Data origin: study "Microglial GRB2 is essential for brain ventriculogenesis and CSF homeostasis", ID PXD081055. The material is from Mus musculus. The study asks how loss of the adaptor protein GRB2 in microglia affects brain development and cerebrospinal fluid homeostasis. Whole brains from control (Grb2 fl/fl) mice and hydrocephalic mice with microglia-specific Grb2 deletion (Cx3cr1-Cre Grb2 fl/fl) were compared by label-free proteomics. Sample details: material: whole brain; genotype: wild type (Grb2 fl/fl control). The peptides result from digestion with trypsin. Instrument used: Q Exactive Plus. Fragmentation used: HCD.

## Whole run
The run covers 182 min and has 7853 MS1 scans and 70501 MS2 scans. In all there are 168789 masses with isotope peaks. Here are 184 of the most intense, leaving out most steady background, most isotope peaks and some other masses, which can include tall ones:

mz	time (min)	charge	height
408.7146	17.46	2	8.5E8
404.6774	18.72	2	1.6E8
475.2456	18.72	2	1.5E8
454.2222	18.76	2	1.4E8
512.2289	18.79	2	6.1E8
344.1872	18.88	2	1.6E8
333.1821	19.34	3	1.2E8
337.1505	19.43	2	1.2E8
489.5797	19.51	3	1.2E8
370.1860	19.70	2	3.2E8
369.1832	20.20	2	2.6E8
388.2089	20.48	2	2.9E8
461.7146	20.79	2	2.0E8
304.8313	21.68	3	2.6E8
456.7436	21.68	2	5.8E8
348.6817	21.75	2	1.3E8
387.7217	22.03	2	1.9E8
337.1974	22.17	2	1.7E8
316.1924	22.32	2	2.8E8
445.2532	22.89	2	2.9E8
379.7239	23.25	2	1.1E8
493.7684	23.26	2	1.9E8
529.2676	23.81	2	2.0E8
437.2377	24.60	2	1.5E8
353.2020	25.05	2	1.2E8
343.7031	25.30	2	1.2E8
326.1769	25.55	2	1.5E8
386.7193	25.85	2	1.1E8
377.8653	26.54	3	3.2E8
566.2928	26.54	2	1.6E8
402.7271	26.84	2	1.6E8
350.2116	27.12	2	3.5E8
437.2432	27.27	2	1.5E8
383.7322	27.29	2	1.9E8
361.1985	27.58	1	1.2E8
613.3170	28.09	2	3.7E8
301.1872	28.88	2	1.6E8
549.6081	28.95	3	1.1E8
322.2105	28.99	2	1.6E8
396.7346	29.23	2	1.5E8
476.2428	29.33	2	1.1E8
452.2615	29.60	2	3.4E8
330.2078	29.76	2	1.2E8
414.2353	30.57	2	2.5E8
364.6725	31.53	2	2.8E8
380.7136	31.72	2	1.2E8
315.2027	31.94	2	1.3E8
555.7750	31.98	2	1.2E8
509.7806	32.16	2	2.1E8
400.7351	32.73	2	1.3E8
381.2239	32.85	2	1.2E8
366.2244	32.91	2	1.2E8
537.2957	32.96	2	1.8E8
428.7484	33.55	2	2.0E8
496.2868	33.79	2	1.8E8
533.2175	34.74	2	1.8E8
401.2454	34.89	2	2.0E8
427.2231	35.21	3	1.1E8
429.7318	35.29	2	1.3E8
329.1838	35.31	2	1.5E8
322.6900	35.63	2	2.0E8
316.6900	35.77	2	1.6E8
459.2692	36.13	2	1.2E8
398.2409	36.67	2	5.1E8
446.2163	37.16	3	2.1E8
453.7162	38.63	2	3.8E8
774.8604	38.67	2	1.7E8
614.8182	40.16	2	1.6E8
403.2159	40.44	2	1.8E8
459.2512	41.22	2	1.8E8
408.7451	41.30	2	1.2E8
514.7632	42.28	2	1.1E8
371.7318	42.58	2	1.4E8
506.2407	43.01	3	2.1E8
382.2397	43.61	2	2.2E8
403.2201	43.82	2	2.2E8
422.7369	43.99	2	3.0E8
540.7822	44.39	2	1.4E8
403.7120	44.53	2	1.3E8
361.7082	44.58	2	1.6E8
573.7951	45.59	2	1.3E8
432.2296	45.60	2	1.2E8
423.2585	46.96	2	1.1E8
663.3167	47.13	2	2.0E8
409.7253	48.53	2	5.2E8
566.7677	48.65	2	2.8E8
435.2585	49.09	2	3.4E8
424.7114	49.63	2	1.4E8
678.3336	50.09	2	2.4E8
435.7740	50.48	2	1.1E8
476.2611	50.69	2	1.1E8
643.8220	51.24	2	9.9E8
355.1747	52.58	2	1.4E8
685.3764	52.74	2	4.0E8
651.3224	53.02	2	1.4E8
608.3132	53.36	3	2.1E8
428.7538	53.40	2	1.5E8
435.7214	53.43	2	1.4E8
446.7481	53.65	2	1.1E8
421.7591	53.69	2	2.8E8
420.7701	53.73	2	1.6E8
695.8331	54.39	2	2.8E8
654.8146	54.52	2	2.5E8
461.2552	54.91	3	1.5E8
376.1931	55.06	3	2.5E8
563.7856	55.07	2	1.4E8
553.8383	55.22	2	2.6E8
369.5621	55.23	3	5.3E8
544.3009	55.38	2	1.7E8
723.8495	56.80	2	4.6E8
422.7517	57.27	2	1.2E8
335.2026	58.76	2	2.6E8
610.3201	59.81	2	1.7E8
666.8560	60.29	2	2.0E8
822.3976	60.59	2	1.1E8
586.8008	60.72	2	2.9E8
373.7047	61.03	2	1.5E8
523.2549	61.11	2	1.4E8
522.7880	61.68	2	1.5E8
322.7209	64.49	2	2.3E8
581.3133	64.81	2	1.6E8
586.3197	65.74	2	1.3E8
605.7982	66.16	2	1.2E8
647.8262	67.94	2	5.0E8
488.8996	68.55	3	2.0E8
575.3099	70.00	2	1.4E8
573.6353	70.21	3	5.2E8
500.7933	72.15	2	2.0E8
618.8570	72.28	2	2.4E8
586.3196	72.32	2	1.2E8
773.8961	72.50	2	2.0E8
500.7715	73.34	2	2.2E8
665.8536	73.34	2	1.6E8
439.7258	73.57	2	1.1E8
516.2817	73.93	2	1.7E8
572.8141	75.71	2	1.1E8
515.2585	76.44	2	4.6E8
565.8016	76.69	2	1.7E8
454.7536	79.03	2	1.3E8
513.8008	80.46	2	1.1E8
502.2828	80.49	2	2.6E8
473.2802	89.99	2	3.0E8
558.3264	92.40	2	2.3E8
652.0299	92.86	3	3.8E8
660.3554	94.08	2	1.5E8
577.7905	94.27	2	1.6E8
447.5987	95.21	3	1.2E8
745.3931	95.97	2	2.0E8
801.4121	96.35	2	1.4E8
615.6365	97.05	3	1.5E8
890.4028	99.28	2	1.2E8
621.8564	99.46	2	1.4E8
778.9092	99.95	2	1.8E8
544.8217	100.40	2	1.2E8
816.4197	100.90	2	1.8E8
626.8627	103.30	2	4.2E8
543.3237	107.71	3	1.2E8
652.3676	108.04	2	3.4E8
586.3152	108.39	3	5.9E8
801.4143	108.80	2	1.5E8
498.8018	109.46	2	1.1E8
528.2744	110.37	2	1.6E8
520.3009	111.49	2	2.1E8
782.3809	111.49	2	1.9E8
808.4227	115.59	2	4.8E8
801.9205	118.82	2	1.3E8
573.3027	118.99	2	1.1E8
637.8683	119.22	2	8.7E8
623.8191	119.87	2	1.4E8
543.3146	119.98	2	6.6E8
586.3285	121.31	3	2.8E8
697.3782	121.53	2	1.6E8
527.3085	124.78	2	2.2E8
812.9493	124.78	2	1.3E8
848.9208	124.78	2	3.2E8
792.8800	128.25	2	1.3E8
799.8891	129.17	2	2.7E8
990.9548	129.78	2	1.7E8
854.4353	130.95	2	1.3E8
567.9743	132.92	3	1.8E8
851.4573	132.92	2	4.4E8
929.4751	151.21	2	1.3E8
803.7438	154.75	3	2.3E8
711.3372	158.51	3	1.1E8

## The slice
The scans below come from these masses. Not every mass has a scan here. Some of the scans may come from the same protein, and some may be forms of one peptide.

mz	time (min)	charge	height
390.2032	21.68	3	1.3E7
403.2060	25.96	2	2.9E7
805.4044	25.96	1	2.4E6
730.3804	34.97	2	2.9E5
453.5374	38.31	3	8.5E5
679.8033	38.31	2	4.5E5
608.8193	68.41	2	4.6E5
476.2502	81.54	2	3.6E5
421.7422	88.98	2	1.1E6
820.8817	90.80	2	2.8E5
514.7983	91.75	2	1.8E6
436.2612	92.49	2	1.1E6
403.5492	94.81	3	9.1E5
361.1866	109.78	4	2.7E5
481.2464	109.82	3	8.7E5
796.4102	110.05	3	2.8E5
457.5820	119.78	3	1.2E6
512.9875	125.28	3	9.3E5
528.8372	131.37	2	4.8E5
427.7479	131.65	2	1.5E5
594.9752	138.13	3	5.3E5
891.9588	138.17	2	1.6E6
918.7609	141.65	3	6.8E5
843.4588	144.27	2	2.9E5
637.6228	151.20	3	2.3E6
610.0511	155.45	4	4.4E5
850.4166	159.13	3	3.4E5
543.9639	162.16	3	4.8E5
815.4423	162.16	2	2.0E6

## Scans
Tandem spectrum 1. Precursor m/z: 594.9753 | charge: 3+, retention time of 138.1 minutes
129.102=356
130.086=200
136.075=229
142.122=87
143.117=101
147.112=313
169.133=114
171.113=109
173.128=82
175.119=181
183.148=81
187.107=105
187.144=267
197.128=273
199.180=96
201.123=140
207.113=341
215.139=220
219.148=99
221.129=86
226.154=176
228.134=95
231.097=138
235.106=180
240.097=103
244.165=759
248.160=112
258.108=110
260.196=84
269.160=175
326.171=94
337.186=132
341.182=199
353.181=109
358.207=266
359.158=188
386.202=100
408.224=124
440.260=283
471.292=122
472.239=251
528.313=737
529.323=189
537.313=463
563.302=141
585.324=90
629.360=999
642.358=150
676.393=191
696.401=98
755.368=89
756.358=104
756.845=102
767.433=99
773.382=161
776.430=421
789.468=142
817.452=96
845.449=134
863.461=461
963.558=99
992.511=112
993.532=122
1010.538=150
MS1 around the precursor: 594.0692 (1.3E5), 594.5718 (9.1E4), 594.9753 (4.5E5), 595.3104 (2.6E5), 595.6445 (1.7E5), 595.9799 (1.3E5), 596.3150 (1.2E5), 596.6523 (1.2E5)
Assignments: 147.112 y1+, 244.165 y2+, 358.207 y3+, 471.292 y4+, 528.313 y5+, 629.360 y6+, 776.430 y7+, 863.461 y8+, 1010.538 y9+, 215.139 b2+, 472.239 b4+, 585.324 b5+, 773.382 b7+, 129.102 y1-H2O+, 130.086 y1-NH3+, 226.154 y2-H2O+, 341.182 y3-NH3+, 845.449 y8-H2O+, 992.511 y9-H2O+, 197.128 b2-H2O+, 326.171 b3-H2O+, 755.368 b7-H2O+, 756.358 b7-NH3+, 187.144 a2+, 143.117 IG-CO internal, 171.113 IG internal, 207.113 FS-CO internal, 228.134 LN internal, 231.097 TE internal, 235.106 FS internal, 240.097 EQ-H2O internal, 258.108 EQ internal, 359.158 TEQ internal, 386.202 TGLN internal
Peptide candidates: {"ITEQIGMFSFTGLNPK": "99%"}

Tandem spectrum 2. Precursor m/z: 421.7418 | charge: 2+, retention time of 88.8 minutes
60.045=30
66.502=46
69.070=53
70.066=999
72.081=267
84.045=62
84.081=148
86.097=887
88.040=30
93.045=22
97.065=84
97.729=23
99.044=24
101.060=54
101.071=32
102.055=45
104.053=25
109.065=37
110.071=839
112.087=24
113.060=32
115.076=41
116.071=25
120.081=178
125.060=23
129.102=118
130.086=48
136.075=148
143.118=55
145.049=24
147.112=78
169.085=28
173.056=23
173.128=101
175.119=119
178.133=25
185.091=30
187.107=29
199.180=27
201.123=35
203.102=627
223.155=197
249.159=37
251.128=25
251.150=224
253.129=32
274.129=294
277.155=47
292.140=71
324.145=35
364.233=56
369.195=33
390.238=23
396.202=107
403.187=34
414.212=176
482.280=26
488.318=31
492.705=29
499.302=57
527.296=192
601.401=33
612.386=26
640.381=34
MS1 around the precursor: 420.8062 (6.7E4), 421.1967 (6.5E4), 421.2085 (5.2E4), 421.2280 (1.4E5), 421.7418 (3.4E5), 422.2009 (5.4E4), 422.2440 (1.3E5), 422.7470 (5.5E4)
Assignments: 203.102 y2+, 251.150 b2+, 414.212 b3+, 527.296 b4+, 640.381 b5+, 88.040 y1-H2O+, 185.091 y2-H2O+, 396.202 b3-H2O+, 223.155 a2+, 499.302 a4+, 612.386 a5+, 249.159 IY-CO internal, 277.155 IY internal, 390.238 IYL internal, 60.045 imm S, 70.066 imm P, 86.097 imm L/I, 110.071 imm H, 136.075 imm Y
Peptide candidates: {"HIYLLPS": "70%"}

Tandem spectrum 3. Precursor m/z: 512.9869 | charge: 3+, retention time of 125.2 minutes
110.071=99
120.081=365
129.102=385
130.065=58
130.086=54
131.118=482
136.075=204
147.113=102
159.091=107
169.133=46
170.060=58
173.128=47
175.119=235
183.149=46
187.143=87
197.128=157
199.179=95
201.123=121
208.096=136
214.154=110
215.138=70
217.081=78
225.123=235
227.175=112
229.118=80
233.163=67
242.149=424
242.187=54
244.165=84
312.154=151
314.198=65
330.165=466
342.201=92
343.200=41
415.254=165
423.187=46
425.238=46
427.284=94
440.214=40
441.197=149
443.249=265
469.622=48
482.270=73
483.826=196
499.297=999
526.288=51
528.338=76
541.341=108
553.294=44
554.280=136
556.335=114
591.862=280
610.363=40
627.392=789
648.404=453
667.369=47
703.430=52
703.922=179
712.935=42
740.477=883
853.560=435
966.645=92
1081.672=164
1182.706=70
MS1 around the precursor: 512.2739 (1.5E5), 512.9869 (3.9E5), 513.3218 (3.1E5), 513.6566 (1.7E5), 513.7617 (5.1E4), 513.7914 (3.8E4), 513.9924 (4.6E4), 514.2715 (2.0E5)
Assignments: 175.119 y1+, 499.297 y4+, 627.392 y5+, 314.198 y5++, 740.477 y6+, 853.560 y7+, 427.284 y7++, 966.645 y8+, 483.826 y8++, 1081.672 y9+, 541.341 y9++, 591.862 y10++, 648.404 y11++, 242.149 b2+, 482.270 y4-NH3+, 610.363 y5-NH3+, 703.430 y12-H2O++, 703.922 y12-NH3++, 225.123 b2-NH3+, 553.294 b5-H2O+, 554.280 b5-NH3+, 667.369 b6-NH3+, 214.154 a2+, 169.133 PV-CO internal, 187.143 LT-CO internal, 197.128 PV internal, 199.179 LL-CO internal, 201.123 DL-CO internal, 215.138 LT internal, 217.081 TD internal, 227.175 LL internal, 229.118 DL internal, 242.187 IK internal, 312.154 LTD-H2O internal, 330.165 LTD internal, 342.201 DLL internal, 443.249 LTDL internal
Peptide candidates: {"LQLTDLLIKPVQR": "99%"}

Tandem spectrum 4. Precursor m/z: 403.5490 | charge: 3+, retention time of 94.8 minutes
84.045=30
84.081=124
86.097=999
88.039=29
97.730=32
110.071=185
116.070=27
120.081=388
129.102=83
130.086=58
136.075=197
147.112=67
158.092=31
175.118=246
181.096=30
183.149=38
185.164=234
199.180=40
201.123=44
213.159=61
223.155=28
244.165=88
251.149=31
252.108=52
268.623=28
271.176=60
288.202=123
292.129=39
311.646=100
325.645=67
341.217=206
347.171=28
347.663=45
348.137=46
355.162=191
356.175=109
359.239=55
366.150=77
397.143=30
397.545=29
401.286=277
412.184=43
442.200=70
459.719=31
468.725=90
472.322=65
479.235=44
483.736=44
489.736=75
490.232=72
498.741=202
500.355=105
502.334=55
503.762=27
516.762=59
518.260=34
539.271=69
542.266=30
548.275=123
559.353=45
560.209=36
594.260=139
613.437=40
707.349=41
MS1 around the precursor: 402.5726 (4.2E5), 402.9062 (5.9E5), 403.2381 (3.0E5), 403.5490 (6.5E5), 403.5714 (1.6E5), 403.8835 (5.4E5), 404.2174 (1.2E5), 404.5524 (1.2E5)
Assignments: 175.118 y1+, 288.202 y2+, 359.239 y3+, 472.322 y4+, 559.353 y5+, 442.200 y8++, 498.741 y9++, 548.275 y10++, 213.159 b2+, 158.092 y1-NH3+, 271.176 y2-NH3+, 489.736 y9-H2O++, 490.232 y9-NH3++, 539.271 y10-H2O++, 185.164 a2+, 397.545 precursor-H2O+++, 201.123 SL internal, 86.097 imm L/I
Peptide candidates: {"LVLGDNSLAIR with a calcium ion in place of two protons (+37.947 Da) (unlocalised)": "90%"}

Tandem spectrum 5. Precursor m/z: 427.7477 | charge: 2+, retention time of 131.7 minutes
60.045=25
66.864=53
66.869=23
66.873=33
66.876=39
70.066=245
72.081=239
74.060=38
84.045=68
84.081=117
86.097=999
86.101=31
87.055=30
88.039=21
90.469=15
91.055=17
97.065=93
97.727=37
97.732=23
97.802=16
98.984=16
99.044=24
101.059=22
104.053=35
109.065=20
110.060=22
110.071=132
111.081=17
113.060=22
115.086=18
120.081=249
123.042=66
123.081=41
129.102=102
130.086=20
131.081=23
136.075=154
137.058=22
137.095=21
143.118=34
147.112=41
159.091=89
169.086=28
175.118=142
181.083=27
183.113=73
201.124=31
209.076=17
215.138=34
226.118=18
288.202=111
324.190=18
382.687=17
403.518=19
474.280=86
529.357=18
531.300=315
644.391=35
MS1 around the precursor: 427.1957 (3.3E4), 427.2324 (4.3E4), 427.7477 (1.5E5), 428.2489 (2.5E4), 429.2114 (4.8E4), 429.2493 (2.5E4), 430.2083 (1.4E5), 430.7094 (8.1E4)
Assignments: 175.118 y1+, 288.202 y2+, 474.280 y3+, 531.300 y4+, 644.391 y5+, 324.190 b3+, 84.045 a1+, 183.113 a2+, 72.081 imm V, 86.097 imm L/I, 159.091 imm W
Peptide candidates: {"[-17.0265]-QVLGWIR": "98%"}

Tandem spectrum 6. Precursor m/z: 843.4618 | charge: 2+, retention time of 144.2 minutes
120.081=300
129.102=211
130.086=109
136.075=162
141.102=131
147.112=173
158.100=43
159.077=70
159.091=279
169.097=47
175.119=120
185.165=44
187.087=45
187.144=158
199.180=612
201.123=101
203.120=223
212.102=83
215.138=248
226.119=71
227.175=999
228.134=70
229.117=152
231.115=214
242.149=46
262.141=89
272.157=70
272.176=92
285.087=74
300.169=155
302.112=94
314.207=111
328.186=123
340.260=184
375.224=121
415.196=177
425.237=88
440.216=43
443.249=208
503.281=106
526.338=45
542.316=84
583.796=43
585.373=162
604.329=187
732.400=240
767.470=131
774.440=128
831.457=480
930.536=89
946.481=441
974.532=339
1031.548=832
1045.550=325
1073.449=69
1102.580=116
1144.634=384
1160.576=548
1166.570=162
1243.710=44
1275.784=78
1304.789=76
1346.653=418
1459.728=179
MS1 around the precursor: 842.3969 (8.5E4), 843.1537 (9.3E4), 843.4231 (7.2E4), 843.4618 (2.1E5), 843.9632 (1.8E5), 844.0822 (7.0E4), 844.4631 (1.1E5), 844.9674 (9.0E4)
Assignments: 147.112 y1+, 262.141 y2+, 375.224 y3+, 503.281 y4+, 604.329 y5+, 774.440 y7+, 831.457 y8+, 946.481 y9+, 1045.550 y10+, 1160.576 y11+, 1346.653 y12+, 1459.728 y13+, 227.175 b2+, 340.260 b3+, 526.338 b4+, 129.102 y1-H2O+, 130.086 y1-NH3+, 199.180 a2+, 187.144 LT-CO internal, 201.123 ID-CO internal, 215.138 LT internal, 228.134 GGL internal, 229.117 ID internal, 242.149 QI internal, 272.176 LW-CO internal, 300.169 LW internal, 302.112 WD internal, 415.196 LWD internal, 159.091 imm W
Peptide candidates: {"ILLWDVDGGLTQIDK": "99%"}

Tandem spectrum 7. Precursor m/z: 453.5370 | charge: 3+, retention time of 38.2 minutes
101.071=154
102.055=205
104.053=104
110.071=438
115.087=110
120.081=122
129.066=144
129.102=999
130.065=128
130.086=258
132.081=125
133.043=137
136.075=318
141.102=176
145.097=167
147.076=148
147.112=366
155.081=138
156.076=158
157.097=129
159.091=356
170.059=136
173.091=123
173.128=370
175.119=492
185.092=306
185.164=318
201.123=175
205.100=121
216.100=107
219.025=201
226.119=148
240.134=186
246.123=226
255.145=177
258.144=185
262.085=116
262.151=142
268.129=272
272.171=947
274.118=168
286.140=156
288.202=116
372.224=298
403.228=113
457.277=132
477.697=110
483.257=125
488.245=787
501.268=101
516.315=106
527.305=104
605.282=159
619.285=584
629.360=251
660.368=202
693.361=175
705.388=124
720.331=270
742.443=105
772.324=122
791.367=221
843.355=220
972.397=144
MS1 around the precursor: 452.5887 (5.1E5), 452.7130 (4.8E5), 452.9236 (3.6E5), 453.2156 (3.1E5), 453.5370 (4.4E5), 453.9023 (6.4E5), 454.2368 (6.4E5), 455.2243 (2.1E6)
Assignments: 147.112 y1+, 772.324 y7+, 843.355 y8+, 972.397 y9+, 201.123 b2+, 129.102 y1-H2O+, 130.086 y1-NH3+, 477.697 y9-H2O++, 173.128 a2+, 102.055 imm E, 110.071 imm H, 159.091 imm W
Peptide candidates: {"LSWEAGDDHNSK": "90%"}

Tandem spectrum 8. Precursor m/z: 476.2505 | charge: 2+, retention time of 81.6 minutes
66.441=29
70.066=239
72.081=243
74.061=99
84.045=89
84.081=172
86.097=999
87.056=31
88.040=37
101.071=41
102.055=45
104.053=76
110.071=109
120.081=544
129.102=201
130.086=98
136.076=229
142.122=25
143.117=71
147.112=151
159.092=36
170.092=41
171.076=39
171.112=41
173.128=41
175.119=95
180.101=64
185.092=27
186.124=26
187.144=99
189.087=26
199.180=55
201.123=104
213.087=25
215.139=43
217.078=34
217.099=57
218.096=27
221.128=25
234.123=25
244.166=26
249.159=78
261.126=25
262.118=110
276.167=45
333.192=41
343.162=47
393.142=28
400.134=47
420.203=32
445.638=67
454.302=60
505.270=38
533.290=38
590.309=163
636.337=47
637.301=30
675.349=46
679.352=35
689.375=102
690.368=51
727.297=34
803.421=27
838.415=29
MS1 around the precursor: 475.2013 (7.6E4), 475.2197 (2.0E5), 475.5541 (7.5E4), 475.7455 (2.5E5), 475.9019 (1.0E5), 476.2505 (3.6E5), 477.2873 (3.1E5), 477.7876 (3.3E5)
Assignments: 147.112 y1+, 333.192 y2+, 675.349 y5+, 838.415 y6+, 129.102 y1-H2O+, 130.086 y1-NH3+, 249.159 a2+, 343.162 NDL internal, 393.142 YND internal, 84.081 imm K-NH3, 86.097 imm L/I, 87.056 imm N, 88.040 imm D, 136.076 imm Y, 159.092 imm W
Peptide candidates: {"LYNDLWK": "70%", "FNVGLNMR as its M+1 isotope": "15%"}

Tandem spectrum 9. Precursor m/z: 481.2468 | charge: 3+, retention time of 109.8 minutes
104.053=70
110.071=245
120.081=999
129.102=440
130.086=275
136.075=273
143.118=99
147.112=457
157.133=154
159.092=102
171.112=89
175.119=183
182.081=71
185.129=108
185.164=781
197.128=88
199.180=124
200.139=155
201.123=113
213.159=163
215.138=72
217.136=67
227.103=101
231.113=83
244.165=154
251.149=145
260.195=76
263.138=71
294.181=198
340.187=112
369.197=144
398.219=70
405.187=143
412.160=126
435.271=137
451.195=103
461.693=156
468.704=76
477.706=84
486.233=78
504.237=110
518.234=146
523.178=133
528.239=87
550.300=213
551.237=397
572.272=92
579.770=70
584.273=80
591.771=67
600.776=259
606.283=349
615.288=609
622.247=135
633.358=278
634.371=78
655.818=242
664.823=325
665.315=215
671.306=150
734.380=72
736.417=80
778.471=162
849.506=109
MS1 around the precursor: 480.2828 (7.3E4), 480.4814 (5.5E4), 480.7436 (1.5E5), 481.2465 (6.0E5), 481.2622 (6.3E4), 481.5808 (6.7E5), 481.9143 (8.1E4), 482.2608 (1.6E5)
Assignments: 147.112 y1+, 294.181 y2+, 633.358 y5+, 579.770 y10++, 615.288 y11++, 664.823 y12++, 213.159 b2+, 129.102 y1-H2O+, 130.086 y1-NH3+, 606.283 y11-H2O++, 655.818 y12-H2O++, 185.164 a2+, 143.118 VA-CO internal, 171.112 VA internal, 197.128 TL-H2O internal, 201.123 LS internal, 215.138 TL internal, 227.103 PE internal, 340.187 PEL internal, 120.081 imm F
Peptide candidates: {"IVAATLSDPELFK + a calcium ion in place of two protons (+37.947 Da) (site open)": "90%"}

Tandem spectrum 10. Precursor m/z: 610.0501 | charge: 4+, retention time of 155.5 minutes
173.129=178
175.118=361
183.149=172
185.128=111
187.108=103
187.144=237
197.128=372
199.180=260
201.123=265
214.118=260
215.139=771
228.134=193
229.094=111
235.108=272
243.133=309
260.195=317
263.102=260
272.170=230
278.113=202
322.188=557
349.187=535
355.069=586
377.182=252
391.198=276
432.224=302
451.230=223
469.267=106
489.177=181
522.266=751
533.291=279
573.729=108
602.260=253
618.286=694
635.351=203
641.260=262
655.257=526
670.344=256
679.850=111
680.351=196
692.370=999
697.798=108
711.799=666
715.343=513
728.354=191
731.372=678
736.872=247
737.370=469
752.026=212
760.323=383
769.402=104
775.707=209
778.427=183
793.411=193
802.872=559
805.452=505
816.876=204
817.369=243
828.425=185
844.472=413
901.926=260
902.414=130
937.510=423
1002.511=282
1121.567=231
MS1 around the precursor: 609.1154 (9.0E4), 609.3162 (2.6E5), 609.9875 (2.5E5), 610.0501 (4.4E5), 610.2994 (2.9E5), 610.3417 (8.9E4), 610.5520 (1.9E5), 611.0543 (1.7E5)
Assignments: 175.118 y1+, 322.188 y2+, 451.230 y3+, 522.266 y4+, 635.351 y5+, 692.370 y6+, 805.452 y7+, 185.128 b2+, 728.354 b7+, 573.729 b10++, 655.257 b11++, 711.799 b12++, 760.323 b13++, 816.876 b14++, 901.926 b16++
Peptide candidates: {"IANDNSLNHEYLPILGLAEFR with a calcium ion in place of two protons (+37.947 Da); the site is not settled": "90%"}

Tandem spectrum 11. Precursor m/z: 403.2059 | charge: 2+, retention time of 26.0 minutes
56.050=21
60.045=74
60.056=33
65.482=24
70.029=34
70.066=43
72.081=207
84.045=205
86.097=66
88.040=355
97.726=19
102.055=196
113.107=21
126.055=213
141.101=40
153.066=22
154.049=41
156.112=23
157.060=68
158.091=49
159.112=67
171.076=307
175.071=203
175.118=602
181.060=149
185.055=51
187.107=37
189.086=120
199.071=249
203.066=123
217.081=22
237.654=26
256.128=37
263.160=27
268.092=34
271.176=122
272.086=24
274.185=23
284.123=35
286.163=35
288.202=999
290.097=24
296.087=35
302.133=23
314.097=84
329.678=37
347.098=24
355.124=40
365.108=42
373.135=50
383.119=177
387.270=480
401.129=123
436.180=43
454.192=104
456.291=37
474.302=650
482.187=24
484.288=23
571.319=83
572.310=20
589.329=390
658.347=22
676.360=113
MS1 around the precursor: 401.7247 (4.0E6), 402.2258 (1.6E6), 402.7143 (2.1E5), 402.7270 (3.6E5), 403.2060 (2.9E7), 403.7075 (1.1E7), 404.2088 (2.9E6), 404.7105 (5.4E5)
Assignments: 175.118 y1+, 288.202 y2+, 387.270 y3+, 474.302 y4+, 237.654 y4++, 589.329 y5+, 676.360 y6+, 217.081 b2+, 158.091 y1-NH3+, 271.176 y2-NH3+, 456.291 y4-H2O+, 571.319 y5-H2O+, 286.163 y5-H2O++, 658.347 y6-H2O+, 329.678 y6-H2O++, 199.071 b2-H2O+, 314.097 b3-H2O+, 401.129 b4-H2O+, 102.055 a1+, 189.086 a2+, 159.112 SV-CO internal, 175.071 SD-CO internal, 185.055 SD-H2O internal, 187.107 SV internal, 203.066 SD internal, 272.086 SDS-H2O internal, 284.123 DSV-H2O internal, 290.097 SDS internal, 302.133 DSV internal, 60.045 imm S, 72.081 imm V, 84.045 imm E-H2O, 86.097 imm L/I, 88.040 imm D
Peptide candidates: {"ESDSVLR": "99%"}

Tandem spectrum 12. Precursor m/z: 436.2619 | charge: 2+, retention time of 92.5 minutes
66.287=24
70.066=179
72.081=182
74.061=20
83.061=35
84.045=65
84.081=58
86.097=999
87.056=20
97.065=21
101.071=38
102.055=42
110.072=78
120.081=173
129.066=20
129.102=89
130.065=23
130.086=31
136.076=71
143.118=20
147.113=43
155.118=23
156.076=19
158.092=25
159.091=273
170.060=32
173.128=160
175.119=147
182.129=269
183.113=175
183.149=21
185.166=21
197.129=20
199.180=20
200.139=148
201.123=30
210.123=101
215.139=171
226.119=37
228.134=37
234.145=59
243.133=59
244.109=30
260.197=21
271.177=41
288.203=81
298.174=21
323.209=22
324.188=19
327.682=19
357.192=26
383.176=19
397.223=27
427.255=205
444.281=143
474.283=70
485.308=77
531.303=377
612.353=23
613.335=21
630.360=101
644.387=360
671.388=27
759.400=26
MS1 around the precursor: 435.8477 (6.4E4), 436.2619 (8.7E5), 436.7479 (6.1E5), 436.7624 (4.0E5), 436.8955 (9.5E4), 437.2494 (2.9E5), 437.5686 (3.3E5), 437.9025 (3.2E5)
Relative to scan 5, this peptide measures about 17.03 Da heavier. The peaks in common include scan 5's y1+, y2+, y3+, y4+ and y5+.
Assignments: 175.119 y1+, 288.203 y2+, 474.283 y3+, 531.303 y4+, 644.387 y5+, 228.134 b2+, 158.092 y1-NH3+, 271.177 y2-NH3+, 210.123 b2-H2O+, 323.209 b3-H2O+, 324.188 b3-NH3+, 101.071 a1+, 200.139 a2+, 427.255 precursor-H2O++, 244.109 GW internal, 357.192 LGW internal, 72.081 imm V, 84.045 imm Q-NH3, 86.097 imm L/I, 159.091 imm W
Peptide candidates: {"QVLGWIR": "99%"}

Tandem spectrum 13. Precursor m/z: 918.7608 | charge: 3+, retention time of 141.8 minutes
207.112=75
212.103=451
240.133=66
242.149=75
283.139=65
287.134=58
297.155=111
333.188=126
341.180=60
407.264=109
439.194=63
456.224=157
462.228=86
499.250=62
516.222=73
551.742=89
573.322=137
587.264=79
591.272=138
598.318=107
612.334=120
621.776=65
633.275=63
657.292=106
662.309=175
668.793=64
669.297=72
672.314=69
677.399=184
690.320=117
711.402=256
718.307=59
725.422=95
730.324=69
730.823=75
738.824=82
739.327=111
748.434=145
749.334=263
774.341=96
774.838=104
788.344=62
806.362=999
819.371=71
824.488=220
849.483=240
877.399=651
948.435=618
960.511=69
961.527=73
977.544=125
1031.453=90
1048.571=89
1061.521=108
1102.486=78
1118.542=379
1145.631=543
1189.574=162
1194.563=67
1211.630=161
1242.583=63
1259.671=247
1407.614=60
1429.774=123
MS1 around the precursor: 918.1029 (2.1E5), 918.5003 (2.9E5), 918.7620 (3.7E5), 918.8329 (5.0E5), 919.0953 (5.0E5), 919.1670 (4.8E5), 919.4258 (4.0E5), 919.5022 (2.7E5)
Assignments: 333.188 y3+, 462.228 y4+, 591.272 y5+, 662.309 y6+, 749.334 y7+, 806.362 y8+, 877.399 y9+, 948.435 y10+, 1061.521 y11+, 1118.542 y12+, 1189.574 y13+, 690.320 b6+, 1407.614 b13+, 287.134 y5-H2O++, 788.344 y8-H2O+, 672.314 b6-H2O+, 207.112 a2+, 212.103 PN internal, 242.149 AGL internal, 456.224 FPNP internal
Peptide candidates: {"SFPNPFPDYEAAASAAGLAAGSAEETGR": "90%"}
Apparently also in the isolation window: VPAATSAIITNDGIGINPAQTAGNVFLK/3 at m/z 918.50, with 407.264 y3+, 598.318 b7+, 677.399 y6+, 711.402 b8+, 748.434 y7+, 824.488 b9+, 849.483 y8+, 977.544 y9+, 1048.571 y10+, 1145.631 y11+, 1211.630 b13+, 1259.671 y12+, 1429.774 y14+

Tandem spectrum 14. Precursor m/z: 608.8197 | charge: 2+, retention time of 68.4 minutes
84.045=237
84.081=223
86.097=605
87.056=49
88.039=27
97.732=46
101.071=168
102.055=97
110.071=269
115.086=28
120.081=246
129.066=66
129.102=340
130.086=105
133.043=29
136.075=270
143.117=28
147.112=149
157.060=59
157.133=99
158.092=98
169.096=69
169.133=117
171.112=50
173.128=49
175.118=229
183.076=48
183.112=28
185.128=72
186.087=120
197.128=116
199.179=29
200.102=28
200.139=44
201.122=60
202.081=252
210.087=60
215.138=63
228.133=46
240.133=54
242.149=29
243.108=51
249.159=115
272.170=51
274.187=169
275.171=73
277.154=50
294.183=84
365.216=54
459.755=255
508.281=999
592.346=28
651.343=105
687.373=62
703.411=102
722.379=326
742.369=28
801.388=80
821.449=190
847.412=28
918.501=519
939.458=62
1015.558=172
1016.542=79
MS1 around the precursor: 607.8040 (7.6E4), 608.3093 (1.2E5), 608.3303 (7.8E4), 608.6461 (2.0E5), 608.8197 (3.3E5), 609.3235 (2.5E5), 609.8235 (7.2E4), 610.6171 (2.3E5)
Assignments: 175.118 y1+, 274.187 y2+, 651.343 y5+, 722.379 y6+, 821.449 y7+, 918.501 y8+, 459.755 y8++, 1015.558 y9+, 508.281 y9++, 202.081 b2+, 158.092 y1-NH3+, 143.117 VA-CO internal, 169.133 PV-CO internal, 171.112 VA internal, 197.128 PV internal, 294.183 PPV internal, 365.216 PPVA internal, 84.045 imm E-H2O, 87.056 imm N, 102.055 imm E, 120.081 imm F
Peptide candidates: {"SNPPVAFTEVR": "99%"}

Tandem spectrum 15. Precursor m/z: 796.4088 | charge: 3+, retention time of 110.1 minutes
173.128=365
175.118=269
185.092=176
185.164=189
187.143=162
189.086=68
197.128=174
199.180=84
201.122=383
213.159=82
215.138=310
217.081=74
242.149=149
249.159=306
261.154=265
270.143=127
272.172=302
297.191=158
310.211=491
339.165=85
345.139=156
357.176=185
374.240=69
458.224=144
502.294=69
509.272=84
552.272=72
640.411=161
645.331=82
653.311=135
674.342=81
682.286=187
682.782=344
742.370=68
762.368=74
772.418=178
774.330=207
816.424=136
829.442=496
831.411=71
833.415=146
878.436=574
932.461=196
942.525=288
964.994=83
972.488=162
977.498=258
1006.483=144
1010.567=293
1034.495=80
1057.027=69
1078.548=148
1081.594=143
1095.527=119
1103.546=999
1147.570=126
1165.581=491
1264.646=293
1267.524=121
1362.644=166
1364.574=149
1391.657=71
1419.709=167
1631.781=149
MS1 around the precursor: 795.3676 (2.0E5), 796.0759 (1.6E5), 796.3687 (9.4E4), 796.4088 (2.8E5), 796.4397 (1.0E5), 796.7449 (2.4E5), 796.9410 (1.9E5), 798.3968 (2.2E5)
Assignments: 772.418 y7+, 829.442 y8+, 942.525 y9+, 964.994 y19++, 217.081 b2+, 345.139 b3+, 458.224 b4+, 189.086 a2+
Peptide candidates: {"SEQLLSTQGDASQVIGPLTEGQK as its M+1 isotope": "90%"}

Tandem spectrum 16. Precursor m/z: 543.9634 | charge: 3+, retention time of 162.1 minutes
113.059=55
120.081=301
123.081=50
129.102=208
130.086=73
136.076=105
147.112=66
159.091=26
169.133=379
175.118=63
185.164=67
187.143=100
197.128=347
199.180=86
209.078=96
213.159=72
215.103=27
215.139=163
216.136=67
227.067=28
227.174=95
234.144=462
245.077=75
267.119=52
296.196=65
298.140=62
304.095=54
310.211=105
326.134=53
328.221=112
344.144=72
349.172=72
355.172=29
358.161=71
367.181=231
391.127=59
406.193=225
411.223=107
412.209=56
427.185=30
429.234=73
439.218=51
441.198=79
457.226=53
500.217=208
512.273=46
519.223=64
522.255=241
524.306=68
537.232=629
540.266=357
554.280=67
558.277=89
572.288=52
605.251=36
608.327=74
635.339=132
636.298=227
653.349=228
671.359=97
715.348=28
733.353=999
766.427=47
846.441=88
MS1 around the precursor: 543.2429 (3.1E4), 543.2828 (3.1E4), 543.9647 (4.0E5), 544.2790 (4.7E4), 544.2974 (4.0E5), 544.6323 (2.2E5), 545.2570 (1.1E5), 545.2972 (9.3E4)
Assignments: 147.112 y1+, 234.144 y2+, 349.172 y3+, 406.193 y4+, 537.232 y5+, 636.298 y6+, 733.353 y7+, 367.181 y7++, 846.441 y8+, 245.077 b2+, 344.144 b3+, 457.226 b4+, 558.277 b5+, 671.359 b6+, 129.102 y1-H2O+, 130.086 y1-NH3+, 216.136 y2-H2O+, 519.223 y5-H2O+, 715.348 y7-H2O+, 227.067 b2-H2O+, 326.134 b3-H2O+, 439.218 b4-H2O+, 540.266 b5-H2O+, 653.349 b6-H2O+, 766.427 b7-H2O+, 429.234 a4+, 169.133 PV-CO internal, 185.164 VL-CO internal, 187.143 LT-CO internal, 197.128 PV internal, 199.180 LL-CO internal, 213.159 VL internal, 215.103 DV internal, 215.139 LT internal, 227.174 LL internal, 304.095 MGD internal, 310.211 LPV internal, 328.221 LTL internal, 391.127 MGDS internal, 500.217 PVMGD internal
Peptide candidates: {"EDVLTLLLPVMGDSK": "99%"}

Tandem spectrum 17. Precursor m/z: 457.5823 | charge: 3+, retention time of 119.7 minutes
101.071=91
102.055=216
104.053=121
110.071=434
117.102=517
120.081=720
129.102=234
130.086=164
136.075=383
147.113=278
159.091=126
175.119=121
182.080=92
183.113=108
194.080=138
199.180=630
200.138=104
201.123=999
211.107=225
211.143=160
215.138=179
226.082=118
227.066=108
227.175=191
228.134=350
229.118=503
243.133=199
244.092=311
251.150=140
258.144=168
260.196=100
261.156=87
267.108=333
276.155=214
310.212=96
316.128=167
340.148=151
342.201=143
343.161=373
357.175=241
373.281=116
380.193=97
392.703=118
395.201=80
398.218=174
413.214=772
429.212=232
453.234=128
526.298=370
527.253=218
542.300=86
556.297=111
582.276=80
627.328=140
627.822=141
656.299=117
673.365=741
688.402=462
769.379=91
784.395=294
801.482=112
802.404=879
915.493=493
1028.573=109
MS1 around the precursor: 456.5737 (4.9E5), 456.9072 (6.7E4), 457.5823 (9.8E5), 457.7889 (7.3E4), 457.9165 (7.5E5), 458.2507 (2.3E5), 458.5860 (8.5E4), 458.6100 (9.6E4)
Assignments: 147.113 y1+, 276.155 y2+, 413.214 y3+, 526.298 y4+, 673.365 y5+, 802.404 y6+, 915.493 y7+, 1028.573 y8+, 228.134 b2+, 343.161 b3+, 129.102 y1-H2O+, 130.086 y1-NH3+, 258.144 y2-H2O+, 395.201 y3-H2O+, 784.395 y6-H2O+, 392.703 y6-H2O++, 627.328 y10-H2O++, 627.822 y10-NH3++, 211.107 b2-NH3+, 200.138 a2+, 201.123 DL-CO internal, 215.138 LE-CO internal, 229.118 DL internal, 243.133 LE internal, 244.092 QD internal, 251.150 LH internal, 267.108 HE internal, 342.201 DLL internal, 357.175 QDL internal, 380.193 LHE internal, 398.218 FLH internal, 101.071 imm Q, 102.055 imm E, 110.071 imm H, 120.081 imm F
Peptide candidates: {"VQDLLEFLHEK": "99%"}
Apparently also in the isolation window: IIWELIK/2 at m/z 457.79, with 227.175 b2+, 260.196 y2+, 373.281 y3+, 542.300 b4+, 688.402 y5+, 801.482 y6+

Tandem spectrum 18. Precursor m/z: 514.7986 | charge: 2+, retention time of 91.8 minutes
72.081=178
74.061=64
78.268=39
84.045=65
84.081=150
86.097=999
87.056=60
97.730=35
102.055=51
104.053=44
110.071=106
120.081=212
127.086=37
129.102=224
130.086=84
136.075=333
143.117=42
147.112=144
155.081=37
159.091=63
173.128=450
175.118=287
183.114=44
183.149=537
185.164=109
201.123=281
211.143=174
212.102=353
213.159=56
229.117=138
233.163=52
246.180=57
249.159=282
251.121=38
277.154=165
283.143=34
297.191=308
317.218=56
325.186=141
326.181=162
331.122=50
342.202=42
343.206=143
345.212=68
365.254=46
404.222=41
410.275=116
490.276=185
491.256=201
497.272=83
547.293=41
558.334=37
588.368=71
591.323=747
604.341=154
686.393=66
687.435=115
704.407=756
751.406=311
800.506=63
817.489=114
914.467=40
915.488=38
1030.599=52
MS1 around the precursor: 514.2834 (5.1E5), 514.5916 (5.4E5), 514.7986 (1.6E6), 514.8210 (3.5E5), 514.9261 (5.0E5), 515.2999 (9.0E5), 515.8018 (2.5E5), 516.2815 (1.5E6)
Assignments: 175.118 y1+, 343.206 y3+, 490.276 y4+, 591.323 y5+, 704.407 y6+, 817.489 y7+, 212.102 b3+, 325.186 b4+, 326.181 y3-NH3+, 87.056 a2+, 297.191 a4+, 127.086 GP-CO internal, 155.081 GP internal, 183.149 PI-CO internal, 211.143 PI internal, 74.061 imm T, 86.097 imm L/I, 120.081 imm F
Peptide candidates: {"GGPILTFPAR": "99%"}
Apparently also in the isolation window: DLIVATVAVK/2 at m/z 514.82, with 147.112 y1+, 229.117 b2+, 246.180 y2+, 317.218 y3+, 342.202 b3+, 588.368 y6+, 687.435 y7+

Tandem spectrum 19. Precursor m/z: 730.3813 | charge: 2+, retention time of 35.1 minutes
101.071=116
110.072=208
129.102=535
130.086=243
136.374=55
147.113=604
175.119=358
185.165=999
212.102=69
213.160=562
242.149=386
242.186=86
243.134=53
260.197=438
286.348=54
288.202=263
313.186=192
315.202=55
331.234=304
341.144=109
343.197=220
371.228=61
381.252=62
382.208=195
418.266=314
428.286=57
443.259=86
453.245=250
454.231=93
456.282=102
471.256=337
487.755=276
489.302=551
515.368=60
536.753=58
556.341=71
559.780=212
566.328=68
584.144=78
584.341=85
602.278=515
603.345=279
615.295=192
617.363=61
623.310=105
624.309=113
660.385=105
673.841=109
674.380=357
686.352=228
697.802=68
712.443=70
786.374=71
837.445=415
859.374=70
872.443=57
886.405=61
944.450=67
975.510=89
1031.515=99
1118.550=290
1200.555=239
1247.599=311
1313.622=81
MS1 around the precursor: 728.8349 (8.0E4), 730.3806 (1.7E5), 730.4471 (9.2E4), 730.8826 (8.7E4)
Assignments: 147.113 y1+, 260.197 y2+, 603.345 y5+, 674.380 y6+, 837.445 y7+, 487.755 y8++, 1031.515 y9+, 1118.550 y10+, 559.780 y10++, 1247.599 y11+, 624.309 y11++, 673.841 y12++, 213.160 b2+, 623.310 b6+, 786.374 b7+, 944.450 b9+, 536.753 b10++, 1200.555 b11+, 129.102 y1-H2O+, 130.086 y1-NH3+, 242.186 y2-H2O+, 371.228 y3-NH3+, 615.295 y11-H2O++, 185.165 a2+, 242.149 QI internal, 101.071 imm Q, 110.072 imm H
Peptide candidates: {"LVESGHYASQQIK": "99%"}

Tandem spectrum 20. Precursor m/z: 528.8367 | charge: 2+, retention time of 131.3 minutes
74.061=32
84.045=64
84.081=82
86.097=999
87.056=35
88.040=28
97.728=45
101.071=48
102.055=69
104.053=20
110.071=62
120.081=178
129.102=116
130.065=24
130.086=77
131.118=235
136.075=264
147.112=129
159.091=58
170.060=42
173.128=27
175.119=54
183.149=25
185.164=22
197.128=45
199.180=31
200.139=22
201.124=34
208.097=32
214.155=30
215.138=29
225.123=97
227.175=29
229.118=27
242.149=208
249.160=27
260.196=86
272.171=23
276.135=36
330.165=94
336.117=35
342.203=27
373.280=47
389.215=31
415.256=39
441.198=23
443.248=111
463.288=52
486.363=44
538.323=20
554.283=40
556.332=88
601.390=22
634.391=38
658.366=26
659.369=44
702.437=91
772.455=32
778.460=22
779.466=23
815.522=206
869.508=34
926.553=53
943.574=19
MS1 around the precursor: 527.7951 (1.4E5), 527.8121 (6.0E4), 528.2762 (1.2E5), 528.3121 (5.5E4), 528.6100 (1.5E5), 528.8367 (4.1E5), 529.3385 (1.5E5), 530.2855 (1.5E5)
Against scan 3, the neutral mass is about 480.28 Da lighter. The peaks in common include that scan's b2+. Shifted by that mass: that scan's y5+ to 147.112 (y1+ here), y6+ to 260.196 (y2+ here), y7+ to 373.280 (y3+ here), y8+ to 486.363 (y4+ here), y9+ to 601.390 (y5+ here).
Assignments: 147.112 y1+, 260.196 y2+, 373.280 y3+, 486.363 y4+, 601.390 y5+, 702.437 y6+, 815.522 y7+, 943.574 y8+, 242.149 b2+, 129.102 y1-H2O+, 130.086 y1-NH3+, 926.553 y8-NH3+, 463.288 y8-H2O++, 225.123 b2-NH3+, 554.283 b5-NH3+, 779.466 b7-H2O+, 214.155 a2+, 197.128 LT-H2O internal, 199.180 LL-CO internal, 201.124 DL-CO internal, 215.138 LT internal, 227.175 LL internal, 229.118 DL internal, 330.165 LTD internal, 342.203 DLL internal, 443.248 LTDL internal, 74.061 imm T, 84.045 imm Q-NH3, 84.081 imm K-NH3, 86.097 imm L/I, 88.040 imm D, 101.071 imm Q
Peptide candidates: {"LQLTDLLIK": "99%"}

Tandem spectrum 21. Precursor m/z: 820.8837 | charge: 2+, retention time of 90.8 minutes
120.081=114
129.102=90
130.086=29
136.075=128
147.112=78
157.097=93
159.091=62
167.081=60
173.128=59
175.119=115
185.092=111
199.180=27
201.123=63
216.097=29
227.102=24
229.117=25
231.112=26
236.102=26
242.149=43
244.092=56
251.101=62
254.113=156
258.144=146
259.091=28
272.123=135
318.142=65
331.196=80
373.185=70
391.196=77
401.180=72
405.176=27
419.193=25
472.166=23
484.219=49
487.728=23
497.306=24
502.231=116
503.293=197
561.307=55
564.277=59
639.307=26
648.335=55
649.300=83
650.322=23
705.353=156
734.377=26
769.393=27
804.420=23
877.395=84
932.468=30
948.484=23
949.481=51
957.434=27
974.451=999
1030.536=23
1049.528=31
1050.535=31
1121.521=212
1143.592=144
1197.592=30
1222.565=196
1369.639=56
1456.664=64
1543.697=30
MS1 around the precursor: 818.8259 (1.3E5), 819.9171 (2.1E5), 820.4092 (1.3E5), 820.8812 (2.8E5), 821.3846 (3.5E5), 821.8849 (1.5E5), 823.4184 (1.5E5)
Assignments: 175.119 y1+, 503.293 y4+, 705.353 y6+, 877.395 y8+, 974.451 y9+, 487.728 y9++, 1121.521 y10+, 1222.565 y11+, 1369.639 y12+, 1456.664 y13+, 1543.697 y14+, 185.092 b2+, 272.123 b3+, 419.193 b4+, 167.081 b2-H2O+, 254.113 b3-H2O+, 401.180 b4-H2O+, 502.231 b5-H2O+, 649.300 b6-H2O+, 157.097 a2+, 391.196 a4+, 173.128 SL-CO internal, 201.123 SL internal, 242.149 LQ internal, 472.166 PGDSD internal, 120.081 imm F
Peptide candidates: {"PSSFTFPGDSDSLQR": "99%"}

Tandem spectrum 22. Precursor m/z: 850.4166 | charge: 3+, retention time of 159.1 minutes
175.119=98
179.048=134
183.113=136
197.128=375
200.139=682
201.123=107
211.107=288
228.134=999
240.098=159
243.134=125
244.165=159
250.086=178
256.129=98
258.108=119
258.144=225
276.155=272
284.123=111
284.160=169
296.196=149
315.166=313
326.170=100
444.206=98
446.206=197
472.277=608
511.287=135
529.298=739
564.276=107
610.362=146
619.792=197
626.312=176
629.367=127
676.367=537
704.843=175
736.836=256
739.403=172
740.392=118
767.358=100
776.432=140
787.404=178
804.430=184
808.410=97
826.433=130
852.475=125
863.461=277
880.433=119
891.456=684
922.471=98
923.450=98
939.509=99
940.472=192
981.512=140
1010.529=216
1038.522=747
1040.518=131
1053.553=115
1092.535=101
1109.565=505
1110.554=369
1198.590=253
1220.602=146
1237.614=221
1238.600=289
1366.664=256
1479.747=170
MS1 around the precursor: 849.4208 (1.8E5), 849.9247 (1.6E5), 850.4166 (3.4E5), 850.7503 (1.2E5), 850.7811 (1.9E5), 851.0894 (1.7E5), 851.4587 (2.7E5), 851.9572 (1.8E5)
Relative to scan 1, the neutral mass is about 766.32 Da heavier. Shared peaks include scan 1's y2+, y6+, y7+, y8+ and y9+.
Assignments: 244.165 y2+, 629.367 y6+, 776.432 y7+, 863.461 y8+, 1010.529 y9+, 1198.590 y11+, 256.129 b3+, 767.358 b7+, 880.433 b8+, 1238.600 b11+, 619.792 b11++, 704.843 b13++, 511.287 y5-NH3+, 228.134 a3+
Peptide candidates: {"TPGTWSHITEQIGMFSFTGLNPK": "90%"}

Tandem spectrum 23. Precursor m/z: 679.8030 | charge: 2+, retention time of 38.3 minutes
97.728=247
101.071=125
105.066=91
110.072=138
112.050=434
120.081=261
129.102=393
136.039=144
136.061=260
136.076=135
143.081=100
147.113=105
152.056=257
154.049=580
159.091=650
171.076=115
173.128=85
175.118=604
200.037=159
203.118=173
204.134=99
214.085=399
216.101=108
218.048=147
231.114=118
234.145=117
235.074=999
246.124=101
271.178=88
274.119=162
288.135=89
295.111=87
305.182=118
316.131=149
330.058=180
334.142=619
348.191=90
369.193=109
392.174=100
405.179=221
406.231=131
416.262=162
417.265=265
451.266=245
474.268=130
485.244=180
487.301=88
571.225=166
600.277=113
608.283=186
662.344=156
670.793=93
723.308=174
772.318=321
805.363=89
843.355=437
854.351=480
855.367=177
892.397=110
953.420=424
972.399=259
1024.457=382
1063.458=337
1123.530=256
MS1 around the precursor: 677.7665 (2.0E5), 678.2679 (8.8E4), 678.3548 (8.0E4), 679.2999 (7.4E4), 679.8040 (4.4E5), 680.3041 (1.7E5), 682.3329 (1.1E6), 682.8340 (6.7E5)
Same neutral mass as scan 7, in a different charge state and at about the same time. Shared peaks include that scan's y1+, y7+, y8+ and y9+.
Assignments: 147.113 y1+, 234.145 y2+, 348.191 y3+, 485.244 y4+, 600.277 y5+, 772.318 y7+, 843.355 y8+, 972.399 y9+, 129.102 y1-H2O+, 571.225 y10-NH3++, 369.193 b3-H2O+, 173.128 a2+, 670.793 precursor-H2O++, 110.072 imm H, 159.091 imm W
Peptide candidates: {"LSWEAGDDHNSK": "99%"}
Apparently also in the isolation window: SM[+15.9949]VAVMDSDTTGK/2 at m/z 679.30, with 204.134 y2+, 235.074 b2+, 305.182 y3+, 334.142 b3+, 405.179 b4+, 406.231 y4+, 608.283 y6+, 854.351 y8+, 953.420 y9+, 1024.457 y10+, 1123.530 y11+

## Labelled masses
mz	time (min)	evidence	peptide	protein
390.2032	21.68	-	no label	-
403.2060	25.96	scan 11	ESDSVLR	Got1
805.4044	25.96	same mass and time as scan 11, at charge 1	ESDSVLR	Got1
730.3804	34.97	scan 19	LVESGHYASQQIK	Trio
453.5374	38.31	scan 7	LSWEAGDDHNSK	Chl1
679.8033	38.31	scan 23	LSWEAGDDHNSK	Chl1
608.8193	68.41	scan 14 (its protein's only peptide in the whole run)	SNPPVAFTEVR	Ppp1r3f (rests on one peptide)
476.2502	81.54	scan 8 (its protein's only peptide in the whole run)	LYNDLWK (uncertain)	Cog5, if the peptide is right (rests on one peptide)
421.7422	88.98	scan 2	HIYLLPS (uncertain)	Got1, if the peptide is right
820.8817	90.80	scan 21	PSSFTFPGDSDSLQR	Trio
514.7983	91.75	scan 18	GGPILTFPAR	Trio (or a close relative)
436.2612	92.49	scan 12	QVLGWIR	Trio (or a close relative)
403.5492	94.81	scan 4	LVLGDNSLAIR, carrying a calcium ion in place of two protons (+37.947 Da) at an undetermined site	Got1
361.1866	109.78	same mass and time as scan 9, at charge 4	IVAATLSDPELFK and a calcium ion in place of two protons (+37.947 Da), position not fixed by the fragments	Got1
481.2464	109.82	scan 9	IVAATLSDPELFK with a calcium ion in place of two protons (+37.947 Da) (unlocalised)	Got1
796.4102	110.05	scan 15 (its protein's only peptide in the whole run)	SEQLLSTQGDASQVIGPLTEGQK as its M+1 isotope	Cog5 (rests on one peptide)
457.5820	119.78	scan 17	VQDLLEFLHEK	Trio
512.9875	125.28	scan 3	LQLTDLLIKPVQR	Trio
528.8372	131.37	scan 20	LQLTDLLIK	Trio
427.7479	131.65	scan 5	[-17.0265]-QVLGWIR	Trio (or a close relative)
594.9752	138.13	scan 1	ITEQIGMFSFTGLNPK	Got1
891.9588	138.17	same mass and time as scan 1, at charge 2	ITEQIGMFSFTGLNPK	Got1
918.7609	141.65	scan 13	SFPNPFPDYEAAASAAGLAAGSAEETGR	Lancl2
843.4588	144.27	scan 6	ILLWDVDGGLTQIDK	Psmd2
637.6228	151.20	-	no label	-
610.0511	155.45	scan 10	IANDNSLNHEYLPILGLAEFR with a calcium ion in place of two protons (+37.947 Da); the site is not settled	Got1
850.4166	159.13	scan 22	TPGTWSHITEQIGMFSFTGLNPK	Got1
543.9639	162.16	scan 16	EDVLTLLLPVMGDSK	Psmd2
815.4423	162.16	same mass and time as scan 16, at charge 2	EDVLTLLLPVMGDSK	Psmd2

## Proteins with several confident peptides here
- Scans 1, 4, 9, 10, 11 and 22: 6 peptides of Aspartate aminotransferase, cytoplasmic (Got1, P05201). These scans cover residues 61-81, 87-97, 277-283, 306-318 and 347-369 of its 413 residues. Scan 2 may belong here too.
- Scans 3, 5, 12, 17, 18, 19, 20 and 21: 7 peptides of Triple functional domain protein (Trio, Q0KL02). These scans cover residues 84-93, 408-420, 878-888, 918-924, 2091-2103 and 2501-2515 of its 3102 residues. 2 of the peptides could also come from a close relative.
- Scans 6 and 16: 2 peptides of 26S proteasome non-ATPase regulatory subunit 2 (Psmd2, Q8VDM4). These scans cover residues 417-431 and 495-509 of its 908 residues.